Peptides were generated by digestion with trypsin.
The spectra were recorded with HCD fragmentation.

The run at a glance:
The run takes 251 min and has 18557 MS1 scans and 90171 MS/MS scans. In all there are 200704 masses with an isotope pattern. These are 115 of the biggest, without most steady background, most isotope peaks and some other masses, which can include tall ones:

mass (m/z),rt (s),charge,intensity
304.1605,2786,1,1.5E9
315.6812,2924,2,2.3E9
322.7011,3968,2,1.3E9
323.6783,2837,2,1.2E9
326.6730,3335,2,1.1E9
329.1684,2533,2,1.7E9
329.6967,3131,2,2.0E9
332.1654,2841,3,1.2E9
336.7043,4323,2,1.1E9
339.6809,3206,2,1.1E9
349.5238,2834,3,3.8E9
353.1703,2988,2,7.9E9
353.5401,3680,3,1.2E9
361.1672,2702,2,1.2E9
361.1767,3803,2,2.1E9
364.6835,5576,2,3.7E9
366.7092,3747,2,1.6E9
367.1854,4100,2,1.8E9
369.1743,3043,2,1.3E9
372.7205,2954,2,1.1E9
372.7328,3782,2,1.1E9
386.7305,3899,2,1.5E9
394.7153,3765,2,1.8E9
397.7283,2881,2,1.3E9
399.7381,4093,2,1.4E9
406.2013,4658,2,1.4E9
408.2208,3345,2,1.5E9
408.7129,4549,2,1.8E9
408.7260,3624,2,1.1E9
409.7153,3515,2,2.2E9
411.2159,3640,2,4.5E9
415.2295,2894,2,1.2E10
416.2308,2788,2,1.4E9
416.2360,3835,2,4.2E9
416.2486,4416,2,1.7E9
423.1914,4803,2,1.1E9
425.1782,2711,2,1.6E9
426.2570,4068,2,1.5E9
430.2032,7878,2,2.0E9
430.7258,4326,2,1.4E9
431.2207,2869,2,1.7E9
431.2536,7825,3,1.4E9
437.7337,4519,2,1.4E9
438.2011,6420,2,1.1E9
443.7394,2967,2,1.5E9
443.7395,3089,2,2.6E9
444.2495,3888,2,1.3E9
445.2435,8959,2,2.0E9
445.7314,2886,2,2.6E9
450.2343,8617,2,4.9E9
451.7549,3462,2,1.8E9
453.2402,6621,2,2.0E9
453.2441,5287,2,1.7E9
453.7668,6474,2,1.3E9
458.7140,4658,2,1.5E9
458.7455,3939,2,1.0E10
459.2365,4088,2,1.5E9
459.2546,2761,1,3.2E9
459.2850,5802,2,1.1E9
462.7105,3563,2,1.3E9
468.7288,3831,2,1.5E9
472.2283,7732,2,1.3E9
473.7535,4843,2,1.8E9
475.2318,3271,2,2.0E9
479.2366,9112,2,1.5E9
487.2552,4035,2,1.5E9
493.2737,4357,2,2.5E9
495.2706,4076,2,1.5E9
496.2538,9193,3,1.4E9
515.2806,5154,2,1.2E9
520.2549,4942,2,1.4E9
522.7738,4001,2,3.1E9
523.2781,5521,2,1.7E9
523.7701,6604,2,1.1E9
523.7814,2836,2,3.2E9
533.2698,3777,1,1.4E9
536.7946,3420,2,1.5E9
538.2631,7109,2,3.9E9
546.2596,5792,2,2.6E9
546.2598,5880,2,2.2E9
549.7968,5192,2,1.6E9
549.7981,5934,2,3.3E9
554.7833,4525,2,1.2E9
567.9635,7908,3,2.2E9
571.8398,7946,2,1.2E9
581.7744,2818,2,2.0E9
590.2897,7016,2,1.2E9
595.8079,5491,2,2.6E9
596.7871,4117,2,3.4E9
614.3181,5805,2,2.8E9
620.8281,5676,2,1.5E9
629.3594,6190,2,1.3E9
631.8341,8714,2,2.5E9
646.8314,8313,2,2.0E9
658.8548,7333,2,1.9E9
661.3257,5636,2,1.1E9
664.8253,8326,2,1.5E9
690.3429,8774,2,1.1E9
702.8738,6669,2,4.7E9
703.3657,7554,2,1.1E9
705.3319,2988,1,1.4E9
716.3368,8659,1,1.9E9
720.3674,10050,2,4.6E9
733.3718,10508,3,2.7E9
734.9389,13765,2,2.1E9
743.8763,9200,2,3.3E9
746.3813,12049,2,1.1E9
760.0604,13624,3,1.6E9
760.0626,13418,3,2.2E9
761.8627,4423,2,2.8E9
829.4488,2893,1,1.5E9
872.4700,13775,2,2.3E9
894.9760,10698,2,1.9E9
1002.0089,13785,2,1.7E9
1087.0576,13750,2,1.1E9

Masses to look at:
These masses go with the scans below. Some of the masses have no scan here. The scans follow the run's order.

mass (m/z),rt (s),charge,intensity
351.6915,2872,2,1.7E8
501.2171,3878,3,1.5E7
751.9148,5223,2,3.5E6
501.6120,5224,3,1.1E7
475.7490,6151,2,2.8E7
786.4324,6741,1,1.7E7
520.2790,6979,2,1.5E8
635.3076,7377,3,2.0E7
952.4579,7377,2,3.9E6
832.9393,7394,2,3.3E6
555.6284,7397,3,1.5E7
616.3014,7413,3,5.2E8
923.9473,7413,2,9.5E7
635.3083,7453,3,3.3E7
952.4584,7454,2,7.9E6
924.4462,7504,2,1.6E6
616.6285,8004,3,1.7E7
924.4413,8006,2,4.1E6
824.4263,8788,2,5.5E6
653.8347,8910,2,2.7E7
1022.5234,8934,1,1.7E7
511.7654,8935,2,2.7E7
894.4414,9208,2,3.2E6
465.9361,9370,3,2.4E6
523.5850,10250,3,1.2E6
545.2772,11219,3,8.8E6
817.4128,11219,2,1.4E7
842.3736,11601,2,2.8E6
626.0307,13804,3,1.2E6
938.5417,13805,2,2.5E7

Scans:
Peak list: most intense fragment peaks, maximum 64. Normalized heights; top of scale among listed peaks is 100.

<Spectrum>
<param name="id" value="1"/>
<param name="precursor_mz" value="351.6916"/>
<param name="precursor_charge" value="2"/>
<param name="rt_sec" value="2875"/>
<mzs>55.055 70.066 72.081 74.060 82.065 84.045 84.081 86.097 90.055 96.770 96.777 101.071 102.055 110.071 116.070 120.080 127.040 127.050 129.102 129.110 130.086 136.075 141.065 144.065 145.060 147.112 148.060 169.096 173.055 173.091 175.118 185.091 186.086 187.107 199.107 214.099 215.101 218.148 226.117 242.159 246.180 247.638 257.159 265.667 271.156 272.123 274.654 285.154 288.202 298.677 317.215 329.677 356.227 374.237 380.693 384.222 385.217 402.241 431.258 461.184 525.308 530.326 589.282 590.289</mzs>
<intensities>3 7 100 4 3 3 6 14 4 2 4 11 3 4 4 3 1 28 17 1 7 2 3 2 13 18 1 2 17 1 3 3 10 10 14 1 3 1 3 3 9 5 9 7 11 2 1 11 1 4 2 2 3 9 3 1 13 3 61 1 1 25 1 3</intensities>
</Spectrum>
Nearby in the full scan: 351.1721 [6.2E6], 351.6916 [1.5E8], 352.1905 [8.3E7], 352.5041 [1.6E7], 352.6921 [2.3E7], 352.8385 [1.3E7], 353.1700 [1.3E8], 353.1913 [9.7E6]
Assignments:
72.081: imm(V)
431.258: y5
530.326: y6
147.112: y1
173.055: b2
129.102: y1-H2O
145.060: a2
285.154: internal-VGGA
187.107: internal-DV-CO
186.086: internal-GGA
374.237: y4
246.180: y2
265.667: y6^2
130.086: y1-NH3
84.081: imm(K-NH3)
215.101: internal-DV
356.227: y4-H2O
272.123: b3
317.215: y3
Likeliest peptide: GDVGGAVK
Match probability: 0.95

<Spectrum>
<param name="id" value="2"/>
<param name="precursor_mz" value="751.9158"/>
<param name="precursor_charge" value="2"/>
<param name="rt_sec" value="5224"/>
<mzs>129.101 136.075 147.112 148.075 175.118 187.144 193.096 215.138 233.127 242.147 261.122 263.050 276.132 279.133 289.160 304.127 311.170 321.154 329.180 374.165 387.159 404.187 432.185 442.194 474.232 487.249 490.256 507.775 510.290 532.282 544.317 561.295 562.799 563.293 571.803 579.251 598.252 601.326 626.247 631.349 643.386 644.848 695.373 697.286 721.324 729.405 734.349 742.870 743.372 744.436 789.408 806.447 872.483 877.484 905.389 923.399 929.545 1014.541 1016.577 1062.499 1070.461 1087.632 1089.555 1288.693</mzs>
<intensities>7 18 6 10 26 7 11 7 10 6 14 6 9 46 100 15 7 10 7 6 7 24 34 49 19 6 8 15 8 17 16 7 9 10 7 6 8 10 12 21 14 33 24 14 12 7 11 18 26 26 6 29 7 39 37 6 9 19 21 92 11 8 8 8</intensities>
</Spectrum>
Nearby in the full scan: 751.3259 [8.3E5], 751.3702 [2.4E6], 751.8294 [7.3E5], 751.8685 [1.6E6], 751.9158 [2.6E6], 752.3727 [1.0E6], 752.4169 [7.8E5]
Assignments:
644.848: y12^2
175.118: y1
744.436: y7
695.373: y13^2
631.349: y6
1016.577: y9
532.282: y5
544.317: y10^2
601.326: y11^2
929.545: y8
1288.693: y12
187.144: a2
215.138: b2
872.483: b8
487.249: b5
374.165: internal-TSNA
Likeliest peptide: ITSNASK[Carbamidomethyl]IVTNAAR
Match probability: 0.90

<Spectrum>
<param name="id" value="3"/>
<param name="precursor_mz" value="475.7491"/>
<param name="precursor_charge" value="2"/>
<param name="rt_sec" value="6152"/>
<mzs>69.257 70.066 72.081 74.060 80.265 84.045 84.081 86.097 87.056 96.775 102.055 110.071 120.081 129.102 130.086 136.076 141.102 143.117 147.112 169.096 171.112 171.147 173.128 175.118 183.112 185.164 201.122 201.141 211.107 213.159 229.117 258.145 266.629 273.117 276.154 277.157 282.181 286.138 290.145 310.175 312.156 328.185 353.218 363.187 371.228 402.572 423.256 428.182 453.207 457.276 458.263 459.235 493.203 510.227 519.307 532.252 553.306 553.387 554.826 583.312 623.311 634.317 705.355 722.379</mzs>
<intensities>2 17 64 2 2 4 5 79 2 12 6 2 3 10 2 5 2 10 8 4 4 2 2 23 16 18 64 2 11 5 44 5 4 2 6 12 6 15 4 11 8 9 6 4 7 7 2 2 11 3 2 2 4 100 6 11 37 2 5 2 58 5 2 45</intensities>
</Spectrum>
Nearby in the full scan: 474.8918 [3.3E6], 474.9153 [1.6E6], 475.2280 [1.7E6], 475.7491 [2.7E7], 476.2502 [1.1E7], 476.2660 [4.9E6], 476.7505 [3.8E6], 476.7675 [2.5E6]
Assignments:
510.227: y4
86.097: imm(L/I)
201.122: a2
72.081: imm(V)
623.311: y5
722.379: y6
229.117: b2
175.118: y1
185.164: internal-VI-CO
211.107: b2-H2O
453.207: y3
310.175: b3-H2O
143.117: internal-IG-CO
328.185: b3
312.156: y5^2
102.055: a1
136.076: imm(Y)
213.159: internal-VI
84.045: imm(E-H2O)
290.145: y2
171.112: internal-IG
493.203: y4-NH3
705.355: y6-NH3
423.256: b4-H2O
273.117: y2-NH3
Likeliest peptide: EVVIGYDR
Match probability: 0.99

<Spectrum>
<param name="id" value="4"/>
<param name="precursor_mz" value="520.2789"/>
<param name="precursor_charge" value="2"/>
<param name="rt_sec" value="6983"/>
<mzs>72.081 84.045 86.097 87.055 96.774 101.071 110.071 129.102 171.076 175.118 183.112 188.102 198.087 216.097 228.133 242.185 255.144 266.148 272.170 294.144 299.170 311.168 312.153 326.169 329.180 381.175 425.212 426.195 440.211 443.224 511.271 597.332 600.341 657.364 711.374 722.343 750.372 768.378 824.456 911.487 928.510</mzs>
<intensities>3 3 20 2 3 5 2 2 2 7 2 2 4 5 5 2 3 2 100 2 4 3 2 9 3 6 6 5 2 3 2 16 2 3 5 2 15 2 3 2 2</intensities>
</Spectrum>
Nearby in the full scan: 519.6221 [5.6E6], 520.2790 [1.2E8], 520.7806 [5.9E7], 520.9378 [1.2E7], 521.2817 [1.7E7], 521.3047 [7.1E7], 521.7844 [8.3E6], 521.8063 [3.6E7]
Assignments:
272.170: y2
86.097: imm(L/I)
597.332: y5
750.372: b7-H2O
326.169: internal-PLD
175.118: y1
425.212: b4-H2O
101.071: a1
216.097: b2
711.374: y6
228.133: internal-IN
426.195: b4-NH3
198.087: b2-H2O
299.170: y5^2
84.045: imm(Q-NH3)
329.180: b3
311.168: b3-H2O
824.456: y7
443.224: b4
255.144: y2-NH3
188.102: a2
440.211: internal-NPLD
511.271: precursor-H2O^2
87.055: imm(N)
768.378: b7
312.153: b3-NH3
911.487: y8
Likeliest peptide: QSINPLDPR
Match probability: 0.99

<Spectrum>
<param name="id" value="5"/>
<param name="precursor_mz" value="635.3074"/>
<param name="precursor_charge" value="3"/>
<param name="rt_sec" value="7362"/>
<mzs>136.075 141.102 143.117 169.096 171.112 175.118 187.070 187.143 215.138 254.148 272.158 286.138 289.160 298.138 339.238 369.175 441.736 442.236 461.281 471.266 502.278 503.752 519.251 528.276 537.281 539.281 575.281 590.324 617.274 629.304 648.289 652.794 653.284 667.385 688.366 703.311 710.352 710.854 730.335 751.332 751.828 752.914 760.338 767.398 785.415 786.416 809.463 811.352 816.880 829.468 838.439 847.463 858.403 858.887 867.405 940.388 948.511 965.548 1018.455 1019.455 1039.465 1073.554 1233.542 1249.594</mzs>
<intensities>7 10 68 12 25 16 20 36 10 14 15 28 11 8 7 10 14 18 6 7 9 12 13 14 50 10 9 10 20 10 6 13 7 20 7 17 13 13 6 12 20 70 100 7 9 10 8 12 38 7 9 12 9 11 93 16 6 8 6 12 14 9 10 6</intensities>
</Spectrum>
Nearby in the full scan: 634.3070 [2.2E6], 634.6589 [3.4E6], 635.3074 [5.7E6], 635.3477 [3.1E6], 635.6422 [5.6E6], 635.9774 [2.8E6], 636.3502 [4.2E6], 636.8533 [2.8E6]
Assignments:
760.338: y12^2
867.405: y14^2
143.117: a2
816.880: y13^2
187.143: internal-IT-CO
171.112: b2
751.828: y12-NH3^2
617.274: y9^2
703.311: y11^2
175.118: y1
940.388: y7
272.158: b3
1039.465: y8
254.148: b3-H2O
652.794: y10^2
519.251: y4
811.352: y6
751.332: y12-H2O^2
858.887: y14-NH3^2
289.160: y2
215.138: internal-IT
629.304: precursor-H2O^3
1233.542: y9
858.403: y14-H2O^2
136.075: imm(Y)
648.289: y5
Likeliest peptide: GITINTAH[Carbamidomethyl]VEYETENR
Match probability: 0.90

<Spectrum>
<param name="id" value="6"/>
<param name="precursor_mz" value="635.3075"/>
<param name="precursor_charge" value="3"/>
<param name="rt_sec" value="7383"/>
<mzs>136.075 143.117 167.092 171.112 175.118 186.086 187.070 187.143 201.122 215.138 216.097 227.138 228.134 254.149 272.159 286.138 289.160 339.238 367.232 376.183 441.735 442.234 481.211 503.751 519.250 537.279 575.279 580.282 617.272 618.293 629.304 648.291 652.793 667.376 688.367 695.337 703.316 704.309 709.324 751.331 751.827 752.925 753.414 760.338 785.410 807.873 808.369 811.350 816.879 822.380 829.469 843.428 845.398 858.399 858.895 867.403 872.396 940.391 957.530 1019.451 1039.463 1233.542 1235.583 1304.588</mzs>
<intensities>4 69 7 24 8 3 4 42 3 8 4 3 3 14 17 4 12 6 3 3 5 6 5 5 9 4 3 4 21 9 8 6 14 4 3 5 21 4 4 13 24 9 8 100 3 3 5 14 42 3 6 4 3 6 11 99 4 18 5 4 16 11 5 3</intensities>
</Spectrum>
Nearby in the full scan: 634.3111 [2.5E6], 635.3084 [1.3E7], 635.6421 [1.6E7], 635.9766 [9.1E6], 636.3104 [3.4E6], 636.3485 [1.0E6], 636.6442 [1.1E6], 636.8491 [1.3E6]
Same precursor as scan 5 and at about the same time. Recurring here: that scan's y8, y9, y9^2, y10^2, y11^2, y12^2, y13^2 and y14^2.
Assignments:
760.338: y12^2
867.403: y14^2
143.117: a2
187.143: internal-IT-CO
816.879: y13^2
171.112: b2
751.827: y12-NH3^2
617.272: y9^2
703.316: y11^2
940.391: y7
272.159: b3
1039.463: y8
811.350: y6
652.793: y10^2
254.149: b3-H2O
751.331: y12-H2O^2
289.160: y2
858.895: y14-NH3^2
1233.542: y9
519.250: y4
629.304: precursor-H2O^3
215.138: internal-IT
175.118: y1
648.291: y5
858.399: y14-H2O^2
808.369: y13-H2O^2 isotope
481.211: internal-NTAH[Carbamidomethyl]
216.097: internal-NT
136.075: imm(Y)
228.134: internal-IN
807.873: y13-H2O^2
367.232: b4-H2O
1304.588: y10
Likeliest peptide: GITINTAH[Carbamidomethyl]VEYETENR
Match probability: 0.90

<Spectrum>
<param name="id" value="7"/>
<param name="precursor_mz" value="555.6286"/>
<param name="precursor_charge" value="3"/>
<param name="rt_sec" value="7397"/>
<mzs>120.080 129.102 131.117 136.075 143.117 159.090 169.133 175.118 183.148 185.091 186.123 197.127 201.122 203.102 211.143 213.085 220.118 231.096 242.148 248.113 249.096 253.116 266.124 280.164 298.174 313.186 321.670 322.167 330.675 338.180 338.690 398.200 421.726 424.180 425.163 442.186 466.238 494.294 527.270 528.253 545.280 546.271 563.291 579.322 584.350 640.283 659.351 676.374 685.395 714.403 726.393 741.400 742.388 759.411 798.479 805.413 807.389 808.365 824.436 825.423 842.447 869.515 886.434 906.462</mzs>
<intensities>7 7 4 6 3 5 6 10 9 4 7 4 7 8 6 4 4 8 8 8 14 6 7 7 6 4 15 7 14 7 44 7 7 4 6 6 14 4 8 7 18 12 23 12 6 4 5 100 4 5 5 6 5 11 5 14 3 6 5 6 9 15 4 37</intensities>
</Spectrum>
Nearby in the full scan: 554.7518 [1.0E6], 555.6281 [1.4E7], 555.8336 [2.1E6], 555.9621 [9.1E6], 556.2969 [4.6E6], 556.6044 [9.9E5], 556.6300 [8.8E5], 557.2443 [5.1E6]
Assignments:
676.374: y5
338.690: y5^2
906.462: y7
563.291: b5
545.280: b5-H2O
321.670: b6-H2O^2
805.413: y6
466.238: y3
249.096: b2-NH3
330.675: b6^2
579.322: y4
759.411: b7
175.118: y1
842.447: b8-H2O
183.148: internal-PI-CO
242.148: internal-LQ
248.113: b2-H2O
203.102: internal-TE-CO
231.096: internal-TE
266.124: b2
280.164: internal-PIS-H2O
201.122: internal-IS
421.726: b8-H2O^2
338.180: y2
741.400: b7-H2O
298.174: internal-PIS
169.133: internal-PV-CO
211.143: internal-PI
136.075: imm(Y)
659.351: y5-NH3
742.388: b7-NH3
213.085: internal-TE-H2O
494.294: internal-PISPV
197.127: internal-PV
185.091: internal-SP
Likeliest peptide: QHPISPVTEPLQYR
Match probability: 0.99

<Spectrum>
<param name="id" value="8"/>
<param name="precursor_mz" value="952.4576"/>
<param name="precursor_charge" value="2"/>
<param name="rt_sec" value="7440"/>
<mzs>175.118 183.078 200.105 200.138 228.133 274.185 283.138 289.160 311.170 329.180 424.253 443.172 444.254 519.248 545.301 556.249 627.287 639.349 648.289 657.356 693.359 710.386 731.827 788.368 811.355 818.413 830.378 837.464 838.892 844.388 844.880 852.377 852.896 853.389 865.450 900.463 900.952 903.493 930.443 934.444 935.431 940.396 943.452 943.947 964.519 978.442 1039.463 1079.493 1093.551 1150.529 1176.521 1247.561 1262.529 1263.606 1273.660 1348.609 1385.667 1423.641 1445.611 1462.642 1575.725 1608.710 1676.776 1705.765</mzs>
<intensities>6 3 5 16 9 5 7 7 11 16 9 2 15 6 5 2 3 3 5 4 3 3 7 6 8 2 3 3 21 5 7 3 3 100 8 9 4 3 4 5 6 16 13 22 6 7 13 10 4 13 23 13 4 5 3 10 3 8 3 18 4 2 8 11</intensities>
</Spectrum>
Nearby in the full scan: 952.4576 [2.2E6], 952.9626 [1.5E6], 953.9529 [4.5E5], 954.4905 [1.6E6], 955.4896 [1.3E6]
The same neutral mass as scan 6, at another charge. A modification may sit on another residue here, which would move the fragments between the two sites. Recurring here: scan 6's y1, y2, y4, y5, y6, y7 and y8.
Assignments:
1176.521: y9
943.947: precursor-NH3^2
838.892: y14^2
1462.642: y12
940.396: y7
329.180: b3
200.138: a2
1247.561: y10
1039.463: y8
943.452: precursor-H2O^2
311.170: b3-H2O
1348.609: y11
228.133: b2
424.253: b4-H2O
865.450: b8
1676.776: y14
811.355: y6
289.160: y2
731.827: y12^2
788.368: y13^2
964.519: b9
519.248: y4
175.118: y1
648.289: y5
1575.725: y13
1093.551: b10
657.356: b6
830.378: y14-NH3^2
1385.667: b12
710.386: b7-H2O
639.349: b6-H2O
1445.611: y12-NH3
Likeliest peptide: [Carbamidomethyl]-GITINTAHVEYETENR
Match probability: 0.65

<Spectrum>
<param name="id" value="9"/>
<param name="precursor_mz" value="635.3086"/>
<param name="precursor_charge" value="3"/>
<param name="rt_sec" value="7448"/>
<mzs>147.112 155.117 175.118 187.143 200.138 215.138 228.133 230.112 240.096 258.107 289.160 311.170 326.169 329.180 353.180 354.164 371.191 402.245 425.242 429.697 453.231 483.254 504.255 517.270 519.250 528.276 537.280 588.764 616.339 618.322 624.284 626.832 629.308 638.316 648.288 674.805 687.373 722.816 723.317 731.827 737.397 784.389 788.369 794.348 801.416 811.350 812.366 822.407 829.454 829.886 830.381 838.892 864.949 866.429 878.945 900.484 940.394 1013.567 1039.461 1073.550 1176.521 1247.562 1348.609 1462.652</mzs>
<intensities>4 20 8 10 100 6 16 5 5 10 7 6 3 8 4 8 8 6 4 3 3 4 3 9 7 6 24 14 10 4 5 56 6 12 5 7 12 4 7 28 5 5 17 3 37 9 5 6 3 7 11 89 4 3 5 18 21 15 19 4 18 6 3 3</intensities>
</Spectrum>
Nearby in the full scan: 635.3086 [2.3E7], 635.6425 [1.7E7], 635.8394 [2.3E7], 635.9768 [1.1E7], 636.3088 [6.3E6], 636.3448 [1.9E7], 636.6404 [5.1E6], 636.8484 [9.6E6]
Same precursor as scan 6. A modification may sit on another residue here, which would move the fragments between the two sites. Shared peaks include that scan's y1, y2, y4, y5, y6, y7 and y8.
Assignments:
200.138: a2
838.892: y14^2
731.827: y12^2
940.394: y7
1039.461: y8
1176.521: y9
788.369: y13^2
228.133: b2
588.764: y9^2
830.381: y14-NH3^2
187.143: internal-IT-CO
811.350: y6
329.180: b3
175.118: y1
674.805: y11^2
519.250: y4
723.317: y12-NH3^2
829.886: y14-H2O^2
289.160: y2
311.170: b3-H2O
629.308: precursor-H2O^3
1247.562: y10
215.138: internal-IT
648.288: y5
624.284: y10^2
722.816: y12-H2O^2
1462.652: y12
1348.609: y11
Likeliest peptide: [Carbamidomethyl]-GITINTAHVEYETENR
Match probability: 0.65

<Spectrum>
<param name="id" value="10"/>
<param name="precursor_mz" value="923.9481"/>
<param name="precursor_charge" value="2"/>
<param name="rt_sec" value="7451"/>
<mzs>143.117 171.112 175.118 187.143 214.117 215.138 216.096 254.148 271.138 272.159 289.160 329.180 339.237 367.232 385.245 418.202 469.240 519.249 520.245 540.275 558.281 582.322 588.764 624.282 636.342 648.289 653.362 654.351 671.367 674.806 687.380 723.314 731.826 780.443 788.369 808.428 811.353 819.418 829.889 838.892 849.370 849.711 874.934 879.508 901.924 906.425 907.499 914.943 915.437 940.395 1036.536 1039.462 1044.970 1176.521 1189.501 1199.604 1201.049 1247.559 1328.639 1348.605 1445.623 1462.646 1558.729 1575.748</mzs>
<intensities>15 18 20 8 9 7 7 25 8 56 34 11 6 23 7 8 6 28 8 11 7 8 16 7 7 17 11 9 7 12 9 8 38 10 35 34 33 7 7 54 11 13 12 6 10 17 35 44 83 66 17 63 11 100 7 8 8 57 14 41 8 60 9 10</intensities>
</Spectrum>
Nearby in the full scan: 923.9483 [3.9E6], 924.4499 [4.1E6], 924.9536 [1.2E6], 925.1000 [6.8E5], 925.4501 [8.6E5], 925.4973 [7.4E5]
Against scan 5, the neutral mass is about 57.02 Da lighter. The peaks in common include that scan's b3, y1, y2, y4, y5, y6, y7 and y8. Shifted by that mass, divided by the ion's charge: that scan's y9 to 1176.521, y9^2 to 588.764, y10^2 to 624.282, y11^2 to 674.806, y12^2 to 731.826.
Assignments:
1176.521: y9
915.437: precursor-NH3^2
940.395: y7
1039.462: y8
1462.646: y12
1247.559: y10
272.159: b3
838.892: y14^2
914.943: precursor-H2O^2
1348.605: y11
731.826: y12^2
907.499: b9
788.369: y13^2
808.428: b8
289.160: y2
811.353: y6
519.249: y4
254.148: b3-H2O
367.232: b4-H2O
175.118: y1
171.112: b2
1036.536: b10
648.289: y5
588.764: y9^2
143.117: a2
1328.639: b12
674.806: y11^2
653.362: b7-H2O
329.180: internal-TIN
1558.729: b14
1199.604: b11
723.314: y12-NH3^2
418.202: y3
187.143: internal-IT-CO
582.322: b6-H2O
1445.623: y12-NH3
829.889: y14-H2O^2
215.138: internal-IT
624.282: y10^2
216.096: internal-NT
385.245: b4
671.367: b7
Likeliest peptide: GITINTAHVEYETENR
Match probability: 0.99

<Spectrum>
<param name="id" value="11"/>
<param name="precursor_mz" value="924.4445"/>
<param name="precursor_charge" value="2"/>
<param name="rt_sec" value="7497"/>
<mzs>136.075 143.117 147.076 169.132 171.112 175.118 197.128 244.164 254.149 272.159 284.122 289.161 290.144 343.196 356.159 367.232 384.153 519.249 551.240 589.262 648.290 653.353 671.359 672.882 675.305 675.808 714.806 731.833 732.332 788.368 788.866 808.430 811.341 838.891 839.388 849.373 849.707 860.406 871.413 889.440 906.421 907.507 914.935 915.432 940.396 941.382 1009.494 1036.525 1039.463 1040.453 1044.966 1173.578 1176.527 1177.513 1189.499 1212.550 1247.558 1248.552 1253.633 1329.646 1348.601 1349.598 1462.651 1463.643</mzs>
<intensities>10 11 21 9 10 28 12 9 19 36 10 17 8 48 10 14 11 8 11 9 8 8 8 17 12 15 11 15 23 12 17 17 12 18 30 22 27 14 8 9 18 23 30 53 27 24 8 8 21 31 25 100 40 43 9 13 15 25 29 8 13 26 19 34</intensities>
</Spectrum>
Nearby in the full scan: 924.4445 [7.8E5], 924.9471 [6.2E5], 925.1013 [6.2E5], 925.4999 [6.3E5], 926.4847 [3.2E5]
Assignments: no ion series assigned
Likeliest peptide: no reliable match

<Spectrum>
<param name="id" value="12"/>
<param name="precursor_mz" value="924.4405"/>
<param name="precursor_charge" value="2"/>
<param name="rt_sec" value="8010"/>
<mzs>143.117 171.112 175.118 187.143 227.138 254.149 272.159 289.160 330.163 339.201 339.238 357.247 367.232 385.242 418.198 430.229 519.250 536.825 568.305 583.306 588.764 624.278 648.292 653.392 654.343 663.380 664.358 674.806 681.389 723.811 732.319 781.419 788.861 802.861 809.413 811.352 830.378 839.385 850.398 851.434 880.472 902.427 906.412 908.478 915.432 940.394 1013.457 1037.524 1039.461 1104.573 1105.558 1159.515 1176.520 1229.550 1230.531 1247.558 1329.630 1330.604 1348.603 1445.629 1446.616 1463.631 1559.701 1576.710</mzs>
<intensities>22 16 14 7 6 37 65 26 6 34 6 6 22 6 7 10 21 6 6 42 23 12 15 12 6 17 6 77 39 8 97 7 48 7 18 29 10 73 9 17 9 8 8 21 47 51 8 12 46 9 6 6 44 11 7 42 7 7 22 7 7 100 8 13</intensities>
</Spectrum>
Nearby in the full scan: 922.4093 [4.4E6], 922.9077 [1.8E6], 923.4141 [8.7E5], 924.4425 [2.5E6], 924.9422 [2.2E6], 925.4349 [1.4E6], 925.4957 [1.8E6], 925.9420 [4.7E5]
Against scan 10, this peptide measures about 0.98 Da heavier. The peaks in common include that scan's y7, y8, y9, y9^2, y10, y10^2, y11 and y11^2. Shifted by that mass: that scan's b8 to 809.413, b9 to 908.478, b10 to 1037.524, b12 to 1329.630, b14 to 1559.701.
Assignments:
1463.631: y12
732.319: y12^2
674.806: y11^2
839.385: y14^2
272.159: b3
940.394: y7
788.861: y13^2
915.432: precursor-H2O^2
1039.461: y8
1176.520: y9
1247.558: y10
583.306: b6-H2O
254.149: b3-H2O
811.352: y6
289.160: y2
588.764: y9^2
1348.603: y11
143.117: a2
367.232: b4-H2O
519.250: y4
908.478: b9
809.413: b8
171.112: b2
648.292: y5
175.118: y1
1576.710: y13
624.278: y10^2
1037.524: b10
1229.550: y10-H2O
830.378: y14-H2O^2
723.811: y12-NH3^2
1559.701: b14
1329.630: b12
1446.616: y12-NH3
1230.531: y10-NH3
1330.604: y11-H2O
781.419: a8
1445.629: y12-H2O
418.198: y3
330.163: internal-TIN[Deamidated]
654.343: b7-H2O
385.242: b4
357.247: a4
Likeliest peptide: GITIN[Deamidated]TAHVEYETENR
Match probability: 0.99

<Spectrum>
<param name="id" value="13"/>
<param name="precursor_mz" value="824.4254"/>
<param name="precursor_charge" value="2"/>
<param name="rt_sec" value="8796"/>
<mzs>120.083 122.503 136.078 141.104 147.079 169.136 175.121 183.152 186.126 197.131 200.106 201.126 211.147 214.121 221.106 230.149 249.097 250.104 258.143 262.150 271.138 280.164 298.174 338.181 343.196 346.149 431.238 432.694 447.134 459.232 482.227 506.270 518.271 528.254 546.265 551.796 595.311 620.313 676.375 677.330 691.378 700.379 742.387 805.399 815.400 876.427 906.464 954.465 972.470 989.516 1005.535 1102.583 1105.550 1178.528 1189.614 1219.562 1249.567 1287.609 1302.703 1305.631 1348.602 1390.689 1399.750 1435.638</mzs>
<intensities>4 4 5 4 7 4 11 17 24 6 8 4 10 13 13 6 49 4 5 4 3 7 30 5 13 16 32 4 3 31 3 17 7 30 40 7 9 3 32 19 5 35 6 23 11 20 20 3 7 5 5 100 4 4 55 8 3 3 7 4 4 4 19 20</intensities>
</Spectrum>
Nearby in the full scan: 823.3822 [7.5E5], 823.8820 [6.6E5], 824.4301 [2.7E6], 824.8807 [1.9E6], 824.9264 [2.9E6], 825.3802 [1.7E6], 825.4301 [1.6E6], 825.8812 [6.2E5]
Against scan 7, this peptide measures about 17.03 Da lighter. Shared peaks include scan 7's y2, y5 and y7. Shifted by that mass: scan 7's b2 to 249.097, b5 to 546.265, b7 to 742.387.
Assignments:
1102.583: y9
1189.614: y10
249.097: b2
546.265: b5
700.379: y12^2
431.238: a4
676.375: y5
459.232: b4
528.254: b5-H2O
298.174: internal-PIS
906.464: y7
1399.750: y12
346.149: b3
595.311: y10^2
518.271: a5
280.164: internal-PIS-H2O
1302.703: y11
972.470: b9
551.796: y9^2
742.387: b7
1005.535: y8
338.181: y2
691.378: y12-H2O^2
954.465: b9-H2O
Likeliest peptide: [Gln->pyro-Glu]-QHPISPVTEPLQYR
Match probability: 0.99

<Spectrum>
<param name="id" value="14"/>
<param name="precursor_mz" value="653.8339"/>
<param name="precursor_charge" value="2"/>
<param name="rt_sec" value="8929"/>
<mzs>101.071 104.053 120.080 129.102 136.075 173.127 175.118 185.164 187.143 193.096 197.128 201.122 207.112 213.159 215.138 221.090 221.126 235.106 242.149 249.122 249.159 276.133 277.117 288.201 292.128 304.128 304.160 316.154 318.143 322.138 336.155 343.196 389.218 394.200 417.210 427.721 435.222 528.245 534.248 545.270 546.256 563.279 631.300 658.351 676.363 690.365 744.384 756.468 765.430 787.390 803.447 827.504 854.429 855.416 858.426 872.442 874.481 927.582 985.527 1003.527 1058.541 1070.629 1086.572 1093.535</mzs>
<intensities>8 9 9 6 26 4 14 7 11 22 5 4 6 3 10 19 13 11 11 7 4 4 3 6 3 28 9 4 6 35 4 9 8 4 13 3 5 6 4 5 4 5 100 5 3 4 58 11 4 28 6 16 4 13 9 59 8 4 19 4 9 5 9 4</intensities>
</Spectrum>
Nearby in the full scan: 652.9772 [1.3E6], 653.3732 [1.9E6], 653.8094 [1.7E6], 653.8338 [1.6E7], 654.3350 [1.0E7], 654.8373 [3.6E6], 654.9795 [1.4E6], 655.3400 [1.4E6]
Assignments:
631.300: y5
872.442: y7
744.384: y6
322.138: b3
304.128: b3-H2O
136.075: imm(Y)
193.096: a2
221.090: b2
985.527: y8
175.118: y1
417.210: b4-H2O
855.416: y7-NH3
187.143: internal-TL-CO
242.149: internal-LQ
215.138: internal-TL
304.160: y2
1086.572: y9
343.196: internal-TLQ
101.071: imm(Q)
658.351: b6-H2O
435.222: b4
545.270: b5-H2O
197.128: internal-TL-H2O
563.279: b5
546.256: b5-NH3
534.248: y4
316.154: y5^2
854.429: y7-H2O
427.721: y7-H2O^2
676.363: b6
Likeliest peptide: GYTLQLPTEER
Match probability: 0.99

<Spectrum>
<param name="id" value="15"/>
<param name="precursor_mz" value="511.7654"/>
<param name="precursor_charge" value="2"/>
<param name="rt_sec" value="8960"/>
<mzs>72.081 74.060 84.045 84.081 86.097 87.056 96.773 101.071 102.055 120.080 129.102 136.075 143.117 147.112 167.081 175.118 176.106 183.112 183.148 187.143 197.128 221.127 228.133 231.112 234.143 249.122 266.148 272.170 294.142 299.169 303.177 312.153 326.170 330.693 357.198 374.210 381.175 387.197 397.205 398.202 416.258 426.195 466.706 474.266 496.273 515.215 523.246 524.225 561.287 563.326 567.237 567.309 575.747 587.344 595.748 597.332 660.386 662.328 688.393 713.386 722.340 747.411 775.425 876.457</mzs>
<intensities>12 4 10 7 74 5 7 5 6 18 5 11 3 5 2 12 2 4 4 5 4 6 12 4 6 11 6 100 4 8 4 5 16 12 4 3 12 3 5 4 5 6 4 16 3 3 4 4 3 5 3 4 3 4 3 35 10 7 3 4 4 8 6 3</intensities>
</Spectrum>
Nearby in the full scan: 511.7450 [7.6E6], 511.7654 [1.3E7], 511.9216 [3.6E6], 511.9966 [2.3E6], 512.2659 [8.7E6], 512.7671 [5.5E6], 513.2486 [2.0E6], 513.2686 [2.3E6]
Relative to scan 4, the neutral mass is about 17.03 Da lighter. Recurring here: scan 4's y1, y2, y5 and y5^2. Shifted by that mass: scan 4's b3 to 312.153, b4 to 426.195.
Assignments:
272.170: y2
86.097: imm(L/I)
597.332: y5
326.170: internal-PLD
175.118: y1
228.133: internal-IN
84.045: a1
299.169: y5^2
426.195: b4
87.056: imm(N)
101.071: imm(Q)
312.153: b3
294.142: b3-H2O
398.202: a4
523.246: b5
387.197: y3
Likeliest peptide: [Gln->pyro-Glu]-QSINPLDPR
Match probability: 0.98

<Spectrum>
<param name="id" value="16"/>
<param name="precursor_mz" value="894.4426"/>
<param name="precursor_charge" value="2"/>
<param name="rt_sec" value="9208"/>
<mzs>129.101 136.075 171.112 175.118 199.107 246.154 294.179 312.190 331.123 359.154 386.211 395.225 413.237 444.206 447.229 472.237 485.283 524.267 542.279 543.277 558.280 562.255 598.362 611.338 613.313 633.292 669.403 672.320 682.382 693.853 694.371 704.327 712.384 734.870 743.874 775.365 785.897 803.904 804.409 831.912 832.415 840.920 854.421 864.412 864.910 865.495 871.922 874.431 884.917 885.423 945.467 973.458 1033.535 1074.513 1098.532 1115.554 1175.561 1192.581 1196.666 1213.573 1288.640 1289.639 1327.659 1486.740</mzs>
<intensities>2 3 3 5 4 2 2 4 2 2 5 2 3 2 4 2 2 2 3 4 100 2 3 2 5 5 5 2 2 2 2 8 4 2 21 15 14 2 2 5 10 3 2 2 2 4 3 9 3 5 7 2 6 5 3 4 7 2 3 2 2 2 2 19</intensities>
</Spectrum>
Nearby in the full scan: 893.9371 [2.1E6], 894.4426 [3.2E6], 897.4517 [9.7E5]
Assignments:
743.874: y15^2
1486.740: y15
775.365: y8
874.431: y9
704.327: y7
945.467: y10
1175.561: y12
1074.513: y11
633.292: y6
175.118: y1
447.229: y4
312.190: internal-TPL
413.237: internal-TPLT
562.255: y5
734.870: y15-H2O^2
1289.639: y13 isotope
1288.640: y13
294.179: internal-TPL-H2O
331.123: internal-DSQ
611.338: internal-PLTEAV
Likeliest peptide: [Acetyl]-MKTPLTEAVAAADSQGR
Match probability: 0.50
Next best: MK[Acetyl]TPLTEAVAAADSQGR - 0.40
These differ only in where the modification sits.

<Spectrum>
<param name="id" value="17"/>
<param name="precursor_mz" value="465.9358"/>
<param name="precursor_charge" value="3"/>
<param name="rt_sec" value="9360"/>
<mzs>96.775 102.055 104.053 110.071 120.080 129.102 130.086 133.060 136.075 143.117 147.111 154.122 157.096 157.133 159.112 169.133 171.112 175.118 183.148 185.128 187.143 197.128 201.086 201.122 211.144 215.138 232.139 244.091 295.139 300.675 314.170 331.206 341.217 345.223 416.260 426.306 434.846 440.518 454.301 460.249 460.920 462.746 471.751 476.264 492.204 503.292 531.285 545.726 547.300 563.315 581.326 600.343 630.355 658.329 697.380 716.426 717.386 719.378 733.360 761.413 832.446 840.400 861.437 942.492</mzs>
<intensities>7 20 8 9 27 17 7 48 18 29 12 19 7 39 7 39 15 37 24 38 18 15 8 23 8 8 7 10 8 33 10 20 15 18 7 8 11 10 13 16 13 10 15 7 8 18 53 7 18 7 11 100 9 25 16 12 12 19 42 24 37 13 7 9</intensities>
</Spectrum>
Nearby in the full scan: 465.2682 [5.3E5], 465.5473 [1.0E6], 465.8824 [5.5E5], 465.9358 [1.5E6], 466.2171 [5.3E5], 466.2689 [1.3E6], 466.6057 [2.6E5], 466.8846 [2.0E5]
Assignments:
600.343: y6
157.133: a2
185.128: b2
175.118: y1
300.675: y6^2
102.055: imm(E)
503.292: y5
697.380: b7
471.751: y9^2
341.217: b4
454.301: b5
462.746: y9-H2O^2
942.492: y9
426.306: a5
416.260: y4
Likeliest peptide: LAVGINEVPSGLAR
Match probability: 0.99

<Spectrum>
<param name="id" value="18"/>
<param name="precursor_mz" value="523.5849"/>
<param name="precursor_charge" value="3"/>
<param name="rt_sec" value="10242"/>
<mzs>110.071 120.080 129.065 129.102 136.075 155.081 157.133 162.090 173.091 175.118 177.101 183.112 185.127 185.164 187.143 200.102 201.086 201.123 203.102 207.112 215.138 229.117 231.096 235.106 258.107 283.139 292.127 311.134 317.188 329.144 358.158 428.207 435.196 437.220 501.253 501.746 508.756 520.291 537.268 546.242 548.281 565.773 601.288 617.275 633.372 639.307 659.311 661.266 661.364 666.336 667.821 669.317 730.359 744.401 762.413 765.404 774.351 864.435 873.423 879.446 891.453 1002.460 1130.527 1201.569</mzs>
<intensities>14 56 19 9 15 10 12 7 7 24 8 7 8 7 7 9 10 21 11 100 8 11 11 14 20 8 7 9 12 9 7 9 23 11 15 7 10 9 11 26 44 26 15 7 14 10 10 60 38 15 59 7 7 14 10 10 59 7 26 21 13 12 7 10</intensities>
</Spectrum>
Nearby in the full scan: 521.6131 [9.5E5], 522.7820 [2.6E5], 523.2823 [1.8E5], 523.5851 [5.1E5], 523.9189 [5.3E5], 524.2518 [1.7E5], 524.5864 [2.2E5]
Assignments:
207.112: a2
667.821: y12^2
120.080: imm(F)
565.773: y10^2
175.118: y1
879.446: y7
666.336: y5
235.106: b2
110.071: imm(H)
537.268: y9^2
639.307: y11^2
659.311: y12-NH3^2
765.404: y6
508.756: y8^2
292.127: b3
Likeliest peptide: SFGFGGHNVC[Carbamidomethyl]LAFR
Match probability: 0.99

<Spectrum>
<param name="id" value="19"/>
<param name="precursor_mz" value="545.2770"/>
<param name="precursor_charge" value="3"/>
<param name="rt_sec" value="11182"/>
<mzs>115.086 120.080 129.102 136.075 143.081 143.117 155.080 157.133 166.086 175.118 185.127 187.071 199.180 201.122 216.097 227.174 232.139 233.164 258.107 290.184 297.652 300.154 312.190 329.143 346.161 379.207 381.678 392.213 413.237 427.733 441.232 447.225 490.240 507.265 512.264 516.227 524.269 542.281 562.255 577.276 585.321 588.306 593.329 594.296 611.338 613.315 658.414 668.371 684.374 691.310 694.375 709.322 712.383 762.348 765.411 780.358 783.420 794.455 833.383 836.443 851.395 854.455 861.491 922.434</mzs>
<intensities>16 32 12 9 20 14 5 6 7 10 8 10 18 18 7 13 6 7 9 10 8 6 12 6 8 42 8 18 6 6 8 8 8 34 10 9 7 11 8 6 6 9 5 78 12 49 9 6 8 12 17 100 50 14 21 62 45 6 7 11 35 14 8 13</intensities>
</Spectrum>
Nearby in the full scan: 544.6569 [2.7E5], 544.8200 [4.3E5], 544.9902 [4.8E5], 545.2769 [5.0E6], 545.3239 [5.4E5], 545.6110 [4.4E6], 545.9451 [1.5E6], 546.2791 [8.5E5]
Assignments:
709.322: y6
594.296: y5
780.358: y7
712.383: b7
613.315: b6
783.420: b8
379.207: y3
851.395: y8
507.265: y4
120.080: imm(F)
765.411: b8-H2O
143.081: internal-AA
694.375: b7-H2O
115.086: internal-AA-CO
762.348: y7-H2O
854.455: b9
922.434: y9
611.338: internal-PLTEAV
691.310: y6-H2O
312.190: b3
836.443: b9-H2O
542.281: b5
187.071: internal-AD
258.107: internal-AAD
381.678: y7-H2O^2
490.240: y4-NH3
346.161: y6-H2O^2
297.652: y5^2
441.232: internal-PLTE
216.097: internal-SQ
166.086: y1
833.383: y8-H2O
524.269: b5-H2O
413.237: b4
300.154: internal-EAV
585.321: a6
329.143: internal-AAAD
Likeliest peptide: TPLTEAVAAADSQGRF
Match probability: 0.99

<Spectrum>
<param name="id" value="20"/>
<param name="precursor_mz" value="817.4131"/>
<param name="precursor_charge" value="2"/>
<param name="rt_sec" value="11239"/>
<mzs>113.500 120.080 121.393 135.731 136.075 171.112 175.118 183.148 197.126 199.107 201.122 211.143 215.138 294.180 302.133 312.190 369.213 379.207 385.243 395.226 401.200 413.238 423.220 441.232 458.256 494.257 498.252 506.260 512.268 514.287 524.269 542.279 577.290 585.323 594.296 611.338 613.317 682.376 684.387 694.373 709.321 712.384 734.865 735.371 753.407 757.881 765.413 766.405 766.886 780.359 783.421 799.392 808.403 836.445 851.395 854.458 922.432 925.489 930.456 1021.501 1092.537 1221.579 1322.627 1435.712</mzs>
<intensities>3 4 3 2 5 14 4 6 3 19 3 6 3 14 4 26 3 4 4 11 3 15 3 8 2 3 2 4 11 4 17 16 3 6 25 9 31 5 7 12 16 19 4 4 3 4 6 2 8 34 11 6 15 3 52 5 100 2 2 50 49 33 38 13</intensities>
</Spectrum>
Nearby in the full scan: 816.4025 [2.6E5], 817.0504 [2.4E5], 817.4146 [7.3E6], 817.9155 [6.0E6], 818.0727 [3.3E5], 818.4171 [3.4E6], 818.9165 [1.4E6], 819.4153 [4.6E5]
Same neutral mass as scan 19, at another charge. The peaks in common include that scan's b8, b9, y3, y5, y6, y7, y8 and y9.
Assignments:
922.432: y9
851.395: y8
1021.501: y10
1092.537: y11
1322.627: y13
780.359: y7
1221.579: y12
613.317: b6
312.190: b3
594.296: y5
199.107: b2
712.384: b7
524.269: b5-H2O
709.321: y6
542.279: b5
413.238: b4
808.403: precursor-H2O^2
171.112: a2
294.180: b3-H2O
1435.712: y14
694.373: b7-H2O
512.268: internal-PLTEA
783.421: b8
395.226: b4-H2O
611.338: internal-PLTEAV
766.886: y15^2
441.232: internal-PLTE
684.387: a7
585.323: a6
211.143: internal-PL
765.413: b8-H2O
183.148: internal-PL-CO
854.458: b9
379.207: y3
302.133: internal-TEA
120.080: imm(F)
514.287: a5
735.371: b15^2 isotope
734.865: b15^2
757.881: y15-H2O^2
385.243: a4
215.138: internal-LT
836.445: b9-H2O
197.126: internal-LT-H2O
401.200: internal-TEAV
925.489: b10
Likeliest peptide: TPLTEAVAAADSQGRF
Match probability: 0.99

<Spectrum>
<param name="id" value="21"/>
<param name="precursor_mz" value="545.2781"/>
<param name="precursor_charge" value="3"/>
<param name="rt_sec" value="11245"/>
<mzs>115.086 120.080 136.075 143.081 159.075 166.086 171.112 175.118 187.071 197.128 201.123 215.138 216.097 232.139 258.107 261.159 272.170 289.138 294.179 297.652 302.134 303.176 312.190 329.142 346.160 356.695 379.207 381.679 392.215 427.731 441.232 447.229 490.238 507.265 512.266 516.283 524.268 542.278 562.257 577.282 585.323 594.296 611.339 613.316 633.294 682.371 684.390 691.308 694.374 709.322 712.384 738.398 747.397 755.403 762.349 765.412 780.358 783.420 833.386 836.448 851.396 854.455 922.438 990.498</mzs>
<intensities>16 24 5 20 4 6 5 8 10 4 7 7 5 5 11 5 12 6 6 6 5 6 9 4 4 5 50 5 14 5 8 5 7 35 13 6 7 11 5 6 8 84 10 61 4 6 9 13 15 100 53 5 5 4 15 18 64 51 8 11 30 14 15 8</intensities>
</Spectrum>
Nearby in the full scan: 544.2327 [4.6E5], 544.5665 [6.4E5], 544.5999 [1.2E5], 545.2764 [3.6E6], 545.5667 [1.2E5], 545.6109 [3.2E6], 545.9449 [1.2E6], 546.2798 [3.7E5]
Same neutral mass as scan 20, at another charge and at about the same time. Recurring here: scan 20's b8, b9, y3, y5, y6, y7, y8 and y9.
Assignments:
709.322: y6
594.296: y5
780.358: y7
613.316: b6
712.384: b7
783.420: b8
379.207: y3
507.265: y4
851.396: y8
120.080: imm(F)
143.081: internal-AA
765.412: b8-H2O
115.086: internal-AA-CO
922.438: y9
762.349: y7-H2O
694.374: b7-H2O
854.455: b9
691.308: y6-H2O
512.266: internal-PLTEA
258.107: internal-AAD
542.278: b5
836.448: b9-H2O
187.071: internal-AD
611.339: internal-PLTEAV
312.190: b3
684.390: a7
585.323: a6
441.232: internal-PLTE
833.386: y8-H2O
215.138: internal-LT
490.238: y4-NH3
524.268: b5-H2O
166.086: y1
289.138: y5-NH3^2
294.179: b3-H2O
297.652: y5^2
381.679: y7-H2O^2
302.134: internal-TEA
216.097: internal-SQ
171.112: a2
159.075: internal-AD-CO
329.142: internal-AAAD
197.128: internal-LT-H2O
346.160: y6-H2O^2
Likeliest peptide: TPLTEAVAAADSQGRF
Match probability: 0.98

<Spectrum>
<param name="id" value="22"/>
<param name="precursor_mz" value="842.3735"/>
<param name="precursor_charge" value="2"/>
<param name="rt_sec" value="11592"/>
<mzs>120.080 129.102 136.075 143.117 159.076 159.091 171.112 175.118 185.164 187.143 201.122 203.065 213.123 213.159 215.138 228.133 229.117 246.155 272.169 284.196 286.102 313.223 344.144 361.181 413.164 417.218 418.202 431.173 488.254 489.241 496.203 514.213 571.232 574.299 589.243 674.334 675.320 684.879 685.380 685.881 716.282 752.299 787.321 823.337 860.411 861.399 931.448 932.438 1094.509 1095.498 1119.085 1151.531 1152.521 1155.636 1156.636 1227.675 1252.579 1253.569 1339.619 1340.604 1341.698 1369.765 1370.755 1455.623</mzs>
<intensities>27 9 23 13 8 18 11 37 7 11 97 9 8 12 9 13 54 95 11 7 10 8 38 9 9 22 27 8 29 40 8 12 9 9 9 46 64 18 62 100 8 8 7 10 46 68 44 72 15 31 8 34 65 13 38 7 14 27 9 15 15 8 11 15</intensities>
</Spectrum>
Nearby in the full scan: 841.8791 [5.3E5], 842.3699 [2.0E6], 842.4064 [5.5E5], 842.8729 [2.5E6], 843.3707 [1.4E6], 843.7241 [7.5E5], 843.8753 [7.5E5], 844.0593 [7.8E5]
Assignments:
201.122: a2
246.155: y2
932.438: y8
861.399: y7
1152.521: y10
675.320: y6
229.117: b2
489.241: y5
344.144: b3
175.118: y1
1095.498: y9
1253.569: y11
418.202: y4
136.075: imm(Y)
159.091: imm(W)
1455.623: y13
1340.604: y12
514.213: b5-H2O
823.337: b8
203.065: internal-DS
361.181: y3
589.243: b6
571.232: b6-H2O
413.164: b4-H2O
431.173: b4
159.076: internal-TG
752.299: b7
Likeliest peptide: DLDSTGYAWWAGN[Deamidated]AR
Match probability: 0.99

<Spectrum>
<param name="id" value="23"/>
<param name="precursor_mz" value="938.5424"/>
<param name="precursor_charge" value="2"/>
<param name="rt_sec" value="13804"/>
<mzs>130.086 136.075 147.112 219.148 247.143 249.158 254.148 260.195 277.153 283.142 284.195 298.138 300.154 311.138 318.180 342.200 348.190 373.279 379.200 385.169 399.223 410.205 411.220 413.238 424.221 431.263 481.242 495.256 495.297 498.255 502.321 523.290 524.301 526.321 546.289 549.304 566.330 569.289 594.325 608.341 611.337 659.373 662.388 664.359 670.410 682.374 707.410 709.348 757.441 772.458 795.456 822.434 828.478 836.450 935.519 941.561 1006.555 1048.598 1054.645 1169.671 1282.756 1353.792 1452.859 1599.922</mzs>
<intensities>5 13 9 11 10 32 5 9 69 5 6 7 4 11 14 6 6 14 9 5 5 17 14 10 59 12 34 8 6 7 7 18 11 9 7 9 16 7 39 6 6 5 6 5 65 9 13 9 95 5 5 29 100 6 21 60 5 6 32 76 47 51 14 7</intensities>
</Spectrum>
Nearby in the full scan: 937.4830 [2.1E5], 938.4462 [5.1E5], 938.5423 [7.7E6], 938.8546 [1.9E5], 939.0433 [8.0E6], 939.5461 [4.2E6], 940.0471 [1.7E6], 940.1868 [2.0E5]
Assignments:
828.478: y8
757.441: y7
1169.671: y11
277.153: b2
670.410: y6
941.561: y9
424.221: b3
1353.792: y13
1282.756: y12
594.325: b5
481.242: internal-YFVA
249.158: a2
1054.645: y10
822.434: b7
935.519: b8
523.290: b4
410.205: internal-YFV
566.330: a5
1452.859: y14
318.180: internal-FVA
373.279: y3
411.220: internal-PAEL
136.075: imm(Y)
707.410: b6
431.263: internal-FVAI
311.138: internal-YF
219.148: internal-FV-CO
247.143: internal-FV
413.238: internal-AIDL
147.112: y1
260.195: y2
1599.922: y15
502.321: y4
298.138: internal-PAE
1048.598: b9
495.297: a4
342.200: internal-IDL
284.195: internal-VAI
399.223: internal-VAID
385.169: internal-SPAE
130.086: y1-NH3
283.142: internal-YF-CO
300.154: internal-AID
Likeliest peptide: IYFVAIDLLASPAELLK
Match probability: 0.99

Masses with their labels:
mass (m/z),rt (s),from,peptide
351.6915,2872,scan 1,GDVGGAVK
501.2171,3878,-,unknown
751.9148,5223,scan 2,ITSNASK[Carbamidomethyl]IVTNAAR
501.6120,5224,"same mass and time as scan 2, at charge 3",ITSNASK[Carbamidomethyl]IVTNAAR
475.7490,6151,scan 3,EVVIGYDR
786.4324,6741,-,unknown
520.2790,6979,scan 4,QSINPLDPR
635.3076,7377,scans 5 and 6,GITINTAH[Carbamidomethyl]VEYETENR
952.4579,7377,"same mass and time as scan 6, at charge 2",GITINTAH[Carbamidomethyl]VEYETENR
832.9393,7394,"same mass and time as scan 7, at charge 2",QHPISPVTEPLQYR
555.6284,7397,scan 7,QHPISPVTEPLQYR
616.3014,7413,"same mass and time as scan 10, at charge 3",GITINTAHVEYETENR
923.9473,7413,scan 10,GITINTAHVEYETENR
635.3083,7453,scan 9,[Carbamidomethyl]-GITINTAHVEYETENR (uncertain)
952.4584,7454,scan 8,[Carbamidomethyl]-GITINTAHVEYETENR (uncertain)
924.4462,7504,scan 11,unknown
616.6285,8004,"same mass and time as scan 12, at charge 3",GITIN[Deamidated]TAHVEYETENR
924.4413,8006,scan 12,GITIN[Deamidated]TAHVEYETENR
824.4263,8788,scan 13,[Gln->pyro-Glu]-QHPISPVTEPLQYR
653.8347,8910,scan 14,GYTLQLPTEER
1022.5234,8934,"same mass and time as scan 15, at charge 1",[Gln->pyro-Glu]-QSINPLDPR
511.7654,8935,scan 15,[Gln->pyro-Glu]-QSINPLDPR
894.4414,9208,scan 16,[Acetyl]-MKTPLTEAVAAADSQGR (site uncertain)
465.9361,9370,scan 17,LAVGINEVPSGLAR
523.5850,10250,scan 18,SFGFGGHNVC[Carbamidomethyl]LAFR
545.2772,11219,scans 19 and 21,TPLTEAVAAADSQGRF
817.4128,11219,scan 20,TPLTEAVAAADSQGRF
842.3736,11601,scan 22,DLDSTGYAWWAGN[Deamidated]AR
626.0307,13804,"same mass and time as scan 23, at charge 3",IYFVAIDLLASPAELLK
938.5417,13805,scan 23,IYFVAIDLLASPAELLK